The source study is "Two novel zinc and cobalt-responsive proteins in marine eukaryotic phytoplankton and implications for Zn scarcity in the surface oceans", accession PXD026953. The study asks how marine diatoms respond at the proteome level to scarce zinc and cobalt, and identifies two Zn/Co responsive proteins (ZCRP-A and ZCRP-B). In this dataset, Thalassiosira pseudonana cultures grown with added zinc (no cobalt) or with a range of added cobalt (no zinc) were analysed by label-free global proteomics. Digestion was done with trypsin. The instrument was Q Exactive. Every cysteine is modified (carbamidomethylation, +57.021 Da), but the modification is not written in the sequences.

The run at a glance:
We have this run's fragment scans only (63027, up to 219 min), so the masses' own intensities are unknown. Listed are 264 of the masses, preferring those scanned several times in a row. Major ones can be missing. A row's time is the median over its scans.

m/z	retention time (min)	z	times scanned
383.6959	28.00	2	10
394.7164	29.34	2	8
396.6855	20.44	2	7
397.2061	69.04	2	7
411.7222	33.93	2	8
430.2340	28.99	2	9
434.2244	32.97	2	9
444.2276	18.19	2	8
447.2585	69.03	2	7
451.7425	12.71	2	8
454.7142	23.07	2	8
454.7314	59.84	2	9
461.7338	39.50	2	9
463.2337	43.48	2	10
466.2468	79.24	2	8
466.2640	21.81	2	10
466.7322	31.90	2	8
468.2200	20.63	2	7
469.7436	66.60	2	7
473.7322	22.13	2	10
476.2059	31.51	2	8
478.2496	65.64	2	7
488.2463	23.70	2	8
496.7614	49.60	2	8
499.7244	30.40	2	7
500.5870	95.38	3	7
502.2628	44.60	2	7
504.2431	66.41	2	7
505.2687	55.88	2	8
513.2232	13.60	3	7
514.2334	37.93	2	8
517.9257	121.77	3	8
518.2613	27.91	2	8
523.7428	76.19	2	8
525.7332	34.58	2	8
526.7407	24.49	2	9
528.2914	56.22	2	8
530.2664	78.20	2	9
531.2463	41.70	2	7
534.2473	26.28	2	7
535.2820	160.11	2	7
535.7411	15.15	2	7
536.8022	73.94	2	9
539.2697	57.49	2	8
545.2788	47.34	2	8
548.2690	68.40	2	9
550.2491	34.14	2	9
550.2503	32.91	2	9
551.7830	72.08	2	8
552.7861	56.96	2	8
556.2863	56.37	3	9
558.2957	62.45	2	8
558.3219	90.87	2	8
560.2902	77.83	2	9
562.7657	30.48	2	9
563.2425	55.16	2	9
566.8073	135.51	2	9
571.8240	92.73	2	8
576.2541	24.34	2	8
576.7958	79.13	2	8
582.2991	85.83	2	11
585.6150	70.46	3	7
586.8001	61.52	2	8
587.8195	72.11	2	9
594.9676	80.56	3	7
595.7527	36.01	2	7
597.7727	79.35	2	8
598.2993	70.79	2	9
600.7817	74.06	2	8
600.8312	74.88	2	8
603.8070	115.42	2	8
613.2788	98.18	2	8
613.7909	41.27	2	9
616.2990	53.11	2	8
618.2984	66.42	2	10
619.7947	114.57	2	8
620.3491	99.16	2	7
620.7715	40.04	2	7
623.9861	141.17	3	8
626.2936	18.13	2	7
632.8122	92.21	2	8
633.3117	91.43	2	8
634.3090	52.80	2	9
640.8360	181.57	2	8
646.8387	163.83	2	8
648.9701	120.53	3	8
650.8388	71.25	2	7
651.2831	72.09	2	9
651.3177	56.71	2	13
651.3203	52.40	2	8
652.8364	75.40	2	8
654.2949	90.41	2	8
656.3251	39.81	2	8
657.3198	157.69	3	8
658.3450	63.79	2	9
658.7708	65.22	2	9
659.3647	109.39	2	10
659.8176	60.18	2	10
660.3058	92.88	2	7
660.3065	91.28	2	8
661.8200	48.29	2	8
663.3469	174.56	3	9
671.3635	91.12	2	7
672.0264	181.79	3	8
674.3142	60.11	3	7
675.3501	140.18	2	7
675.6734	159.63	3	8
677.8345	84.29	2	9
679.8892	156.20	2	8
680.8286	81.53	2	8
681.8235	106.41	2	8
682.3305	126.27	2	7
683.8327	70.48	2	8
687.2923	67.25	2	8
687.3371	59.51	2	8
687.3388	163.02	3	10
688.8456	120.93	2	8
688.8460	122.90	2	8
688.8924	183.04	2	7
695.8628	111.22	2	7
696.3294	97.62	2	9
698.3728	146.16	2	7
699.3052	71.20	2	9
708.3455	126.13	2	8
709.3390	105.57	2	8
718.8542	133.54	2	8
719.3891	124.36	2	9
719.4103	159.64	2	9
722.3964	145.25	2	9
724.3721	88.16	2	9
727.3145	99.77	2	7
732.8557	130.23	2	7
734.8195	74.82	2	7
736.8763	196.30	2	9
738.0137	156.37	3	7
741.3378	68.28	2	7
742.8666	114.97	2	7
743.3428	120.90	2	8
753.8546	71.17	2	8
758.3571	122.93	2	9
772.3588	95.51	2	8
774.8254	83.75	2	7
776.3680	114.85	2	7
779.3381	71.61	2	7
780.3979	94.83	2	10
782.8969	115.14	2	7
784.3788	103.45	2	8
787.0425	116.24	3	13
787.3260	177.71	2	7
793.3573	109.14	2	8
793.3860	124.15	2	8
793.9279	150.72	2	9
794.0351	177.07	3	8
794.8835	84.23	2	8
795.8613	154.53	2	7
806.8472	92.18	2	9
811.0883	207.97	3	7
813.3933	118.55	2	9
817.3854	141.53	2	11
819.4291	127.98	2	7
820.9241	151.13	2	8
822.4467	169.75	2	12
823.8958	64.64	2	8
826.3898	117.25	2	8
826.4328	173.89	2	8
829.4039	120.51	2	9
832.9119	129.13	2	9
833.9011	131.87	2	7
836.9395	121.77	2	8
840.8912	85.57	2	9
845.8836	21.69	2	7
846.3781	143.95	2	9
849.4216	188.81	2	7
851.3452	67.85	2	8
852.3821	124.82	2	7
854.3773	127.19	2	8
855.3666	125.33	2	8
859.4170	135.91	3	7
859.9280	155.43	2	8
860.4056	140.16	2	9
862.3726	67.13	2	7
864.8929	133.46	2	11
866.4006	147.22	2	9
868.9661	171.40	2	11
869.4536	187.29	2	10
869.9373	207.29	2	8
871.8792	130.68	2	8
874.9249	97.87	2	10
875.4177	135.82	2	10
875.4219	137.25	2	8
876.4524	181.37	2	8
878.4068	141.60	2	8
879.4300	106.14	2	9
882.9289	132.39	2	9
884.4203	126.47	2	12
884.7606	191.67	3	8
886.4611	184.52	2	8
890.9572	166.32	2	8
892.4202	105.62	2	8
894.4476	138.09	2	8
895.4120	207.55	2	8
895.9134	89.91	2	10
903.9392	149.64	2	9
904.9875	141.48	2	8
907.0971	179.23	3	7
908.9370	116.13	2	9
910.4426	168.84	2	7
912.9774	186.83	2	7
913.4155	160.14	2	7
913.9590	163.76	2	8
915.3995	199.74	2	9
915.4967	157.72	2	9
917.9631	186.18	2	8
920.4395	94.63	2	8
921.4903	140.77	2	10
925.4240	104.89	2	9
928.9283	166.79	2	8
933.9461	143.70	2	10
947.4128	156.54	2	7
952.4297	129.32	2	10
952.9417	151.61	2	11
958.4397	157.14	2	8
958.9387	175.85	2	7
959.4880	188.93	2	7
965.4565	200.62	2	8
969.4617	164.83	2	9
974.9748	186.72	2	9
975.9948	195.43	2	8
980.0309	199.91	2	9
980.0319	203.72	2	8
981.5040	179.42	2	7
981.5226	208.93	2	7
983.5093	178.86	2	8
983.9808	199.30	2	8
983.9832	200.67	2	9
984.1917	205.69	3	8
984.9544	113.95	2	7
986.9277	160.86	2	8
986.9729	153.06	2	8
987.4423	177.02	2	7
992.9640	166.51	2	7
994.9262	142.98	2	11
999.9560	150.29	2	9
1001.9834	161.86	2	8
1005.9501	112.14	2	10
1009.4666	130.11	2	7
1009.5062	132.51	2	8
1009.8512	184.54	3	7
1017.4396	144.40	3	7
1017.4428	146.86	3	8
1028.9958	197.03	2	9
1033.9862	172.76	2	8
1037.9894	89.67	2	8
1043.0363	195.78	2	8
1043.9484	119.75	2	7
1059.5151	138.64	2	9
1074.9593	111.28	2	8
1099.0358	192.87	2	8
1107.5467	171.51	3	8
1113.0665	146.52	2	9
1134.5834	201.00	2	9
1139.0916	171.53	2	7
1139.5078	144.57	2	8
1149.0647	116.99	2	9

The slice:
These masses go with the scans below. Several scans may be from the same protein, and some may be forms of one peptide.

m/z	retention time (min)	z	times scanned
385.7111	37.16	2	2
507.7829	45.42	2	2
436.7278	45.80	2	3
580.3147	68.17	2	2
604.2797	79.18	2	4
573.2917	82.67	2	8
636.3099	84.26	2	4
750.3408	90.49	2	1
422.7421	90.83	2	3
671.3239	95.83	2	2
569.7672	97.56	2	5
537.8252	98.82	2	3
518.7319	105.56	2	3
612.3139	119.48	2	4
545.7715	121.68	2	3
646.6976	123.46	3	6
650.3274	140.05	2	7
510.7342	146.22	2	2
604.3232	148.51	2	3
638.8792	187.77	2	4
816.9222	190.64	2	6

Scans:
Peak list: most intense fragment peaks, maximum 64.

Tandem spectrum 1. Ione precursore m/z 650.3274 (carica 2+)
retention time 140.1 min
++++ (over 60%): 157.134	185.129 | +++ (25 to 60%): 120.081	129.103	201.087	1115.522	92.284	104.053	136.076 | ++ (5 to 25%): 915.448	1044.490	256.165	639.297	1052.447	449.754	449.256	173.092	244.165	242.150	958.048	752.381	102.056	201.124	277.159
Peak labels:
102.056: imm(E)
120.081: imm(F)
129.103: y1-H2O
136.076: imm(Y)
157.134: a2
173.092: AE-CO internal
185.129: b2
201.087: AE internal
256.165: b3
639.297: y5
752.381: y6
915.448: y7
1044.490: y8
1115.522: y9
Proposed peptide: ALAEYIFDTEK (0.99)
From: ATP-binding subunit of Clp protease (clpC, A0T102, Thalassiosira pseudonana)

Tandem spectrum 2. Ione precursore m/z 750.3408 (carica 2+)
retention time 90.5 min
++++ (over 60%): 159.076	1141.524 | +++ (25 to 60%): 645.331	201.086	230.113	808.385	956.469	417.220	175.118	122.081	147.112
Peak labels:
159.076: b2
175.118: y1
201.086: AE internal
230.113: b3
417.220: y3
645.331: y5
1141.524: y9
Proposed peptide: SAAEGEFYIDQNR (0.99)
From: plastoquinol--plastocyanin reductase (THAPSDRAFT_270229, B8BVG6, Thalassiosira pseudonana)

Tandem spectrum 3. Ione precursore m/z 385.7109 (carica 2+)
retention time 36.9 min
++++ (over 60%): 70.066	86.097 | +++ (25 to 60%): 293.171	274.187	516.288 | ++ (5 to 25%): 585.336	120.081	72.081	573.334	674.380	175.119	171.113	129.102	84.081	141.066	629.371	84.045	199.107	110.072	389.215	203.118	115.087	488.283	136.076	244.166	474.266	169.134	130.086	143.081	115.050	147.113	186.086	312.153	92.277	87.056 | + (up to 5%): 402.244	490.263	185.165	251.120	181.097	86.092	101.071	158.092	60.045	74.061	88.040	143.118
Peak labels:
70.066: imm(P)
72.081: imm(V)
87.056: a2
88.040: imm(D)
115.050: b2
158.092: a3
175.119: y1
186.086: b3
274.187: y2
293.171: y5++
312.153: PVD internal
389.215: y3
488.283: y4
585.336: y5
Proposed peptide: GGAPVDVR (0.90)
From: AAA+ ATPase domain-containing protein (CTEN210_16481, A0AAD3HDU8, Chaetoceros tenuissimus)

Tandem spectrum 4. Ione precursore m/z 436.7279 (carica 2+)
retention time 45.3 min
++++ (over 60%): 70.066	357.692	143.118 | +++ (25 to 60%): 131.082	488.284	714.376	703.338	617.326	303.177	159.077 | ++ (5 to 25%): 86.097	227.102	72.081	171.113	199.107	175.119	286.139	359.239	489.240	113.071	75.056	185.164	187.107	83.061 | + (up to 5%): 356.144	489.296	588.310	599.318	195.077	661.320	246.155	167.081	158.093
Peak labels:
70.066: imm(P)
86.097: imm(L/I)
131.082: a2
158.093: y1-NH3
159.077: b2
175.119: y1
199.107: PE-CO internal
227.102: PE internal
246.155: y2
356.144: PEE internal
357.692: y6++
359.239: y3
488.284: y4
599.318: y5-H2O
617.326: y5
714.376: y6
Proposed peptide: ASPEELAR (0.99)
From: Fucoxanthin chlorophyll a/c protein-LI818 clade (Lhcx6_1, B5YLU3, Thalassiosira pseudonana)

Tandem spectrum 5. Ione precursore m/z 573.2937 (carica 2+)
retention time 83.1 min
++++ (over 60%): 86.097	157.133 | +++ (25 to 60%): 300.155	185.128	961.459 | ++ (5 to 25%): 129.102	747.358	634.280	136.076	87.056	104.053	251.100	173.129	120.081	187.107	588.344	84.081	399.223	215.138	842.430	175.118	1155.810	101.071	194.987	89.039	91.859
Peak labels:
86.097: imm(L/I)
157.133: a2
175.118: y1
185.128: b2
300.155: b3
399.223: b4
634.280: y6
747.358: y7
961.459: y9
Proposed peptide: AIDVIDEAGSR (0.65); alternatively AIDVLDEAGSR (0.30)
These differ only by I and L, which have the same mass.
From: ATP-binding subunit of Clp protease (clpC, A0T102, Thalassiosira pseudonana)

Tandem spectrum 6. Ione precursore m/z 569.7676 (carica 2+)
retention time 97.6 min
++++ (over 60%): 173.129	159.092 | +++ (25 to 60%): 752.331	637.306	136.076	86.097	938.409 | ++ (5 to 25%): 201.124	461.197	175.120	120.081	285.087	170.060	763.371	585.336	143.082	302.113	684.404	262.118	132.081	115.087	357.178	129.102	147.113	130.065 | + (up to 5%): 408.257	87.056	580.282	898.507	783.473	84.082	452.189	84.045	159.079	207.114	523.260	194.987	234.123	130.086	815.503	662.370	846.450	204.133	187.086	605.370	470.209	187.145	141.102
Peak labels:
86.097: imm(L/I)
87.056: imm(N)
136.076: imm(Y)
159.092: imm(W)
173.129: a2
175.120: y1
201.124: b2
302.113: WD internal
461.197: y8-NH3++
523.260: y4
580.282: y5
637.306: y6
752.331: y7
938.409: y8
Proposed peptide: SLWDGGNAYR (0.99)
From: CobW C-terminal domain-containing protein (THAPSDRAFT_3054, B8BW41, Thalassiosira pseudonana)

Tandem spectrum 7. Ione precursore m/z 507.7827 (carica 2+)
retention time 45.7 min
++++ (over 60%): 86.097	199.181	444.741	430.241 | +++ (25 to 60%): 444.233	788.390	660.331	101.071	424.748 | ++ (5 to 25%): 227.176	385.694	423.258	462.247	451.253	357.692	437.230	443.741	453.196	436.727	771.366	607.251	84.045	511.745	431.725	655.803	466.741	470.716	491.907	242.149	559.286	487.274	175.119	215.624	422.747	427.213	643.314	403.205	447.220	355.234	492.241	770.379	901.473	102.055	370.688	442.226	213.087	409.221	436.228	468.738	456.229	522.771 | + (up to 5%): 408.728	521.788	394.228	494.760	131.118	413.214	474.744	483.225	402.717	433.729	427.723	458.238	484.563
Peak labels:
84.045: imm(E-H2O)
86.097: imm(L/I)
101.071: imm(Q)
102.055: imm(E)
175.119: y1
199.181: a2
215.624: y4++
227.176: b2
242.149: LQ internal
355.234: b3
385.694: y7-H2O++
413.214: y4-NH3
430.241: y4
559.286: y5
660.331: y6
770.379: y7-H2O
771.366: y7-NH3
788.390: y7
901.473: y8
Proposed peptide: LLQTEPGTR (0.99)
From: Fucoxanthin chlorophyll a/c protein-LI818 clade (Lhcx6_1, B5YLU3, Thalassiosira pseudonana)

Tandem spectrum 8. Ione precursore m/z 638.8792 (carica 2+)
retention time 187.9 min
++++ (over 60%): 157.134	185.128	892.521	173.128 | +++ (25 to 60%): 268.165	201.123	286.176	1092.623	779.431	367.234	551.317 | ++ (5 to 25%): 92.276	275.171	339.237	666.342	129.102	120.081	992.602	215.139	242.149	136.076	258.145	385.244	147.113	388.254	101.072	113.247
Peak labels:
101.072: imm(Q)
129.102: y1-H2O
136.076: imm(Y)
147.113: y1
157.134: a2
173.128: TV-CO internal
185.128: b2
201.123: TV internal
215.139: LT internal
242.149: LQ internal
258.145: y2-NH3
268.165: b3-H2O
275.171: y2
286.176: b3
367.234: b4-H2O
385.244: b4
388.254: y3
551.317: y4
666.342: y5
779.431: y6
892.521: y7
1092.623: y9
Proposed peptide: ALTVLLDYLQK (0.99)
From: 40S ribosomal protein S12 (THAPSDRAFT_37628, B8CDP0, Thalassiosira pseudonana)

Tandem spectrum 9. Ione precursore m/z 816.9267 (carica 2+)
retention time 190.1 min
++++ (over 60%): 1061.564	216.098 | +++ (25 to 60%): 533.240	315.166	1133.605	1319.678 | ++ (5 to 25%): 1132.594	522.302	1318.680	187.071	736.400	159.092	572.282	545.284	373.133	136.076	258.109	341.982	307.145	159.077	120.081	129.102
Peak labels:
136.076: imm(Y)
159.077: DA-CO internal
159.092: imm(W)
187.071: DA internal
216.098: b2
315.166: b3
522.302: y4
572.282: b5
736.400: y6
1061.564: y9
1132.594: y10
1318.680: y11
Proposed peptide: TNVWAPIDVDAYIR (0.90)
From: CobW C-terminal domain-containing protein (THAPSDRAFT_3054, B8BW41, Thalassiosira pseudonana)

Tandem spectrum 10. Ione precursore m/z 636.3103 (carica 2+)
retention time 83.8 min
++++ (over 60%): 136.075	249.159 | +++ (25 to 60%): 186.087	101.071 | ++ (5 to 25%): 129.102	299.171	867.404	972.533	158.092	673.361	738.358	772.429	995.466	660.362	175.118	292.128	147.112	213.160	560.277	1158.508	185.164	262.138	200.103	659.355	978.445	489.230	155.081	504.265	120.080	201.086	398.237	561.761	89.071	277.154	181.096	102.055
Peak labels:
101.071: imm(Q)
102.055: imm(E)
129.102: y1-H2O
136.075: imm(Y)
147.112: y1
201.086: AE internal
249.159: a2
262.138: y2
277.154: b2
292.128: YQ internal
489.230: y8-H2O++
504.265: y4
738.358: y6
867.404: y7
978.445: y8-NH3
995.466: y8
1158.508: y9
Proposed peptide: LYQEYAEIDK (0.99)
From: Photosystem II Psb27 protein (THAPSDRAFT_3258, B8BX97, Thalassiosira pseudonana)

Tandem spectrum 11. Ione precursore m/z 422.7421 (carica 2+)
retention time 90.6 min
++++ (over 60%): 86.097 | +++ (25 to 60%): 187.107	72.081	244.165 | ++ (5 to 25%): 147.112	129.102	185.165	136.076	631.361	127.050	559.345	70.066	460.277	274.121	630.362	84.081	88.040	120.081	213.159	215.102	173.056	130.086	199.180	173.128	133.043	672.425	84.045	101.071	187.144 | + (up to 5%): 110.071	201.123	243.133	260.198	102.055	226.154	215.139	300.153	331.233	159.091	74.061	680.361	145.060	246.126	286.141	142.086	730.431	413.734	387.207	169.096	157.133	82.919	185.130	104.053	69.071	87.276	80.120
Peak labels:
72.081: imm(V)
84.045: imm(E-H2O)
84.081: imm(K-NH3)
86.097: imm(L/I)
88.040: imm(D)
102.055: imm(E)
129.102: y1-H2O
130.086: y1-NH3
145.060: a2
147.112: y1
157.133: AL-CO internal
173.056: b2
185.130: AL internal
185.165: LV-CO internal
213.159: LV internal
260.198: y2
286.141: b3
300.153: VEA internal
331.233: y3
413.734: p-H2O++
460.277: y4
559.345: y5
672.425: y6
680.361: b7-H2O
Proposed peptide: GDLVEALK (0.99)
From: CobW C-terminal domain-containing protein (THAPSDRAFT_3054, B8BW41, Thalassiosira pseudonana)

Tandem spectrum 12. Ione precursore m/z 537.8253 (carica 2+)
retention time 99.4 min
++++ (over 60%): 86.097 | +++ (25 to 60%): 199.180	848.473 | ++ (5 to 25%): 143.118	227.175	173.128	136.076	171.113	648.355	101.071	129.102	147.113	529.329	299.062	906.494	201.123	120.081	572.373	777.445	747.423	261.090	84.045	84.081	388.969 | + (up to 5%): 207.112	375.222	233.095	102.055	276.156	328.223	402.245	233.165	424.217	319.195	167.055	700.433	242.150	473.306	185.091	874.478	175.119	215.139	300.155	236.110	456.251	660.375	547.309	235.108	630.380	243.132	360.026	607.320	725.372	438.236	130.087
Peak labels:
84.045: imm(E-H2O)
84.081: imm(K-NH3)
86.097: imm(L/I)
102.055: imm(E)
129.102: y1-H2O
130.087: y1-NH3
147.113: y1
173.128: TV-CO internal
199.180: a2
201.123: TV internal
215.139: IT internal
227.175: b2
276.156: y2
328.223: b3
375.222: y3
648.355: y6
747.423: y7
848.473: y8
Proposed peptide: LITVSSVVEK (0.99)
From: 40S ribosomal protein S25 (RS25, B8CCQ5, Thalassiosira pseudonana)

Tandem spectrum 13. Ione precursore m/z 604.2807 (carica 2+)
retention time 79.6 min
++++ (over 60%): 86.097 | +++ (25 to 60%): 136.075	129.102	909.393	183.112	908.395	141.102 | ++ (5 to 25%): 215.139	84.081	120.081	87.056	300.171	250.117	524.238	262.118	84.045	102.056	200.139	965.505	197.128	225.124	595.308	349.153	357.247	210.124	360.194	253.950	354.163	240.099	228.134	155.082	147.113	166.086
Peak labels: nothing assigned
Proposed peptide: none found

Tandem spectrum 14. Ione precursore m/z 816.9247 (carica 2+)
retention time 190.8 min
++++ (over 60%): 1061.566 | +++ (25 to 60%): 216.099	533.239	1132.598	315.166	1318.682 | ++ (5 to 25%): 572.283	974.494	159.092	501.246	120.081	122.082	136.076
The same precursor as scan 9. The peaks in common include scan 9's b2, b3, b5, y9, y10 and y11.
Peak labels:
136.076: imm(Y)
159.092: imm(W)
216.099: b2
315.166: b3
501.246: b4
572.283: b5
1061.566: y9
1132.598: y10
1318.682: y11
Proposed peptide: TNVWAPIDVDAYIR (0.90)
From: CobW C-terminal domain-containing protein (THAPSDRAFT_3054, B8BW41, Thalassiosira pseudonana)

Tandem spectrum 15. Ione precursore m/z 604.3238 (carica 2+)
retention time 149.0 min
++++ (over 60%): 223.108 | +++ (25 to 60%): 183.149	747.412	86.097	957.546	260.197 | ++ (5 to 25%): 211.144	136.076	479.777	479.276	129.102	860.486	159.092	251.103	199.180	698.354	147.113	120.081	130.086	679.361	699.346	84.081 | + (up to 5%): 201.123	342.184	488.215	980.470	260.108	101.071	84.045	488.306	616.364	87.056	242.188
Peak labels: nothing assigned
Proposed peptide: no reliable match

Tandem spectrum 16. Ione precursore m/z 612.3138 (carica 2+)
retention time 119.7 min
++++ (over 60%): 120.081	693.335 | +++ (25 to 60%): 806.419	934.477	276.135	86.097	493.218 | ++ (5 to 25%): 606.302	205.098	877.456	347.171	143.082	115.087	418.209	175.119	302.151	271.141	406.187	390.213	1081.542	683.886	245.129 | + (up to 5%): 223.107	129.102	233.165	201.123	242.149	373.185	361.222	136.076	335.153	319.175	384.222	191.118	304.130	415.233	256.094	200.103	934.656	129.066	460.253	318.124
Peak labels: nothing assigned
Proposed peptide: no peptide assigned

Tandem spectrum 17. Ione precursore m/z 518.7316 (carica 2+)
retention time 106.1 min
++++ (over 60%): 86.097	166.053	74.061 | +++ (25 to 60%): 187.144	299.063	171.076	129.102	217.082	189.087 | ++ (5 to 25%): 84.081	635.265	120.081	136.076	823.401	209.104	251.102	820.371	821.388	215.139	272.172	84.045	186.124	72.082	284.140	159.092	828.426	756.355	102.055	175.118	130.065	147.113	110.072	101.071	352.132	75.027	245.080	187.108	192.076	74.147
Peak labels:
74.061: a1
84.081: imm(K-NH3)
102.055: y1-CH4SO
159.092: imm(W)
166.053: y1
189.087: a2
217.082: b2
352.132: y2
635.265: y4
Proposed peptide: TDGKPWWM(ox) (0.99)
From: plastoquinol--plastocyanin reductase (THAPSDRAFT_270229, B8BVG6, Thalassiosira pseudonana)

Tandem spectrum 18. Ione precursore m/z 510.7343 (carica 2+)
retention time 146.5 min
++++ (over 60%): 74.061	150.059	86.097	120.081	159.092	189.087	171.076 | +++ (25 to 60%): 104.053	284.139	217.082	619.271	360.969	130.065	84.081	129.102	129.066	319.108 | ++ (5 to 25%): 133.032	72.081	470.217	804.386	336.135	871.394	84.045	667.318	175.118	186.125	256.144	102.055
Against scan 17, this peptide measures about 15.99 Da lighter. Shared peaks include scan 17's b2. Moved by the same mass: scan 17's y1 to 150.059, y2 to 336.135, y4 to 619.271.
Peak labels:
74.061: a1
84.081: imm(K-NH3)
104.053: imm(M)
150.059: y1
159.092: imm(W)
186.125: GK internal
189.087: a2
217.082: b2
256.144: PW-CO internal
284.139: PW internal
336.135: y2
470.217: PWW internal
619.271: y4
667.318: b6-H2O
804.386: y6
Proposed peptide: TDGKPWWM (0.99)
From: plastoquinol--plastocyanin reductase (THAPSDRAFT_270229, B8BVG6, Thalassiosira pseudonana)

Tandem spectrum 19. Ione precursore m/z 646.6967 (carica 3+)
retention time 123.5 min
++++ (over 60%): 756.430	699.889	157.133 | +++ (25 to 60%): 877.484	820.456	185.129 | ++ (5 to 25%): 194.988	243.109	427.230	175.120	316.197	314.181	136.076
Peak labels:
157.133: a2
175.120: y1
185.129: b2
243.109: NQ internal
314.181: y6-NH3++
427.230: b4
699.889: y13++
756.430: y14++
820.456: y15++
877.484: y16++
Proposed peptide: ALNQLAEEGVIRPVSVSR (0.90)
From: 40S ribosomal protein S25 (RS25, B8CCQ5, Thalassiosira pseudonana)

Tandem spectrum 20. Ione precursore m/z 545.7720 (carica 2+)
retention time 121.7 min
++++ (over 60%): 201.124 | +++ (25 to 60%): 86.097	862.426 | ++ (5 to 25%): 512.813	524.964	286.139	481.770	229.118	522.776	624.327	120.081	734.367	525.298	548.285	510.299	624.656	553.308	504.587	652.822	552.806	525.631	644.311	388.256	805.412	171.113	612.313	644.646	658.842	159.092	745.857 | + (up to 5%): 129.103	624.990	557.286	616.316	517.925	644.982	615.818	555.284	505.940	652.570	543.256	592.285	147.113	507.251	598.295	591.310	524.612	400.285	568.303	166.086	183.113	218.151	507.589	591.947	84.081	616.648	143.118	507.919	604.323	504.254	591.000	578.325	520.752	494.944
Peak labels:
84.081: imm(K-NH3)
86.097: imm(L/I)
129.103: y1-H2O
143.118: LG-CO internal
147.113: y1
159.092: imm(W)
171.113: LG internal
201.124: a2
218.151: y2
229.118: b2
286.139: b3
388.256: y4
543.256: b5
548.285: y5
734.367: y6
805.412: y7
862.426: y8
Proposed peptide: DLGAWCGLAK (0.99)
From: 40S ribosomal protein S12 (THAPSDRAFT_37628, B8CDP0, Thalassiosira pseudonana)

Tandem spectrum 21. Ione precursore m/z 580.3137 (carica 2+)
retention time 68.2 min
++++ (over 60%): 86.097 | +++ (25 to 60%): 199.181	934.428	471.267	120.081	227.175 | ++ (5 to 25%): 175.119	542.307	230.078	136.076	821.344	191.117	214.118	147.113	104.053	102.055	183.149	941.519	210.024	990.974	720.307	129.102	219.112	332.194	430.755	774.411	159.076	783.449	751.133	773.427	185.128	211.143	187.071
Peak labels:
86.097: imm(L/I)
120.081: imm(F)
159.076: GT internal
175.119: y1
185.128: LA internal
191.117: a2
219.112: b2
471.267: y4
542.307: y5
783.449: y7
941.519: y9
Proposed peptide: FAGTQLAPAQR (0.99)
From: Ion transport domain-containing protein (THAPSDRAFT_23036, B8C5D9, Thalassiosira pseudonana)

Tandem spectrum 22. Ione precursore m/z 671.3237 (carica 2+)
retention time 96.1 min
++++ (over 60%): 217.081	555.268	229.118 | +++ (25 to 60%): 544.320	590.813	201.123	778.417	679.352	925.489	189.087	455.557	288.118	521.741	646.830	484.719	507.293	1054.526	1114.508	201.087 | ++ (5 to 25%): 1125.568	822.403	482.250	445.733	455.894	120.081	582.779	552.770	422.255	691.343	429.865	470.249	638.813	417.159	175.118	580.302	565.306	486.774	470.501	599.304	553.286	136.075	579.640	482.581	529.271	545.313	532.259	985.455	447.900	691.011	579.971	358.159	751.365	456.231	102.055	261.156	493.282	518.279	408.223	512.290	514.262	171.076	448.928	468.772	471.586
Peak labels:
102.055: imm(E)
120.081: imm(F)
136.075: imm(Y)
175.118: y1
189.087: a2
217.081: b2
288.118: b3
417.159: b4
565.306: y4
679.352: y5
778.417: y6
925.489: y7
1054.526: y8
1125.568: y9
Proposed peptide: SEAEFVNYQVR (0.99)
From: Fucoxanthin chlorophyll a/c protein-LI818 clade (Lhcx6_1, B5YLU3, Thalassiosira pseudonana)

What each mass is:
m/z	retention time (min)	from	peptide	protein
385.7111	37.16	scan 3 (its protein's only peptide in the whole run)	GGAPVDVR	AAA+ ATPase domain-containing protein (A0AAD3HDU8) (rests on one peptide)
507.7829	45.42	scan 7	LLQTEPGTR	Fucoxanthin chlorophyll a/c protein-LI818 clade (B5YLU3)
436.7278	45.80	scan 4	ASPEELAR	Fucoxanthin chlorophyll a/c protein-LI818 clade (B5YLU3)
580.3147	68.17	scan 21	FAGTQLAPAQR	Ion transport domain-containing protein (B8C5D9)
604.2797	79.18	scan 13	unknown	-
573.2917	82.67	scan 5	AIDVIDEAGSR (I or L uncertain)	clpC
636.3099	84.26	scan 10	LYQEYAEIDK	Photosystem II Psb27 protein (B8BX97)
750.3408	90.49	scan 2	SAAEGEFYIDQNR	plastoquinol--plastocyanin reductase (B8BVG6)
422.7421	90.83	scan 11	GDLVEALK	CobW C-terminal domain-containing protein (B8BW41)
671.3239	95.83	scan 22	SEAEFVNYQVR	Fucoxanthin chlorophyll a/c protein-LI818 clade (B5YLU3)
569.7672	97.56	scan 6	SLWDGGNAYR	CobW C-terminal domain-containing protein (B8BW41)
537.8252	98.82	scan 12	LITVSSVVEK	RS25
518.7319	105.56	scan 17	TDGKPWWM(ox)	plastoquinol--plastocyanin reductase (B8BVG6)
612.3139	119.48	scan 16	unknown	-
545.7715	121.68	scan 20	DLGAWCGLAK	40S ribosomal protein S12 (B8CDP0)
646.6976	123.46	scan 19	ALNQLAEEGVIRPVSVSR	RS25
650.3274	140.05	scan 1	ALAEYIFDTEK	clpC
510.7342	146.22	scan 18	TDGKPWWM	plastoquinol--plastocyanin reductase (B8BVG6)
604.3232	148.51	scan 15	unknown	-
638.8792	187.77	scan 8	ALTVLLDYLQK	40S ribosomal protein S12 (B8CDP0)
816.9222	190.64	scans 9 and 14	TNVWAPIDVDAYIR	CobW C-terminal domain-containing protein (B8BW41)

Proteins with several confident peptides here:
- Scans 1 and 5: 2 peptides of ATP-binding subunit of Clp protease (clpC, A0T102, Thalassiosira pseudonana). These scans cover residues 403-413 and 574-584 of its 904 residues.
- Scans 2, 17 and 18: 2 peptides of plastoquinol--plastocyanin reductase (THAPSDRAFT_270229, B8BVG6, Thalassiosira pseudonana). These scans cover residues 35-47 and 205-212 of its 212 residues.
- Scans 4, 7 and 22: 3 peptides of Fucoxanthin chlorophyll a/c protein-LI818 clade (Lhcx6_1, B5YLU3, Thalassiosira pseudonana). These scans cover residues 54-61, 129-137 and 151-161 of its 199 residues.
- Scans 6, 9, 11 and 14: 3 peptides of CobW C-terminal domain-containing protein (THAPSDRAFT_3054, B8BW41, Thalassiosira pseudonana). These scans cover residues 74-81, 357-366 and 375-388 of its 391 residues.
- Scans 8 and 20: 2 peptides of 40S ribosomal protein S12 (THAPSDRAFT_37628, B8CDP0, Thalassiosira pseudonana). These scans cover residues 63-72 and 99-109 of its 115 residues.
- Scans 12 and 19: 2 peptides of 40S ribosomal protein S25 (RS25, B8CCQ5, Thalassiosira pseudonana). These scans cover residues 60-69 and 80-97 of its 112 residues.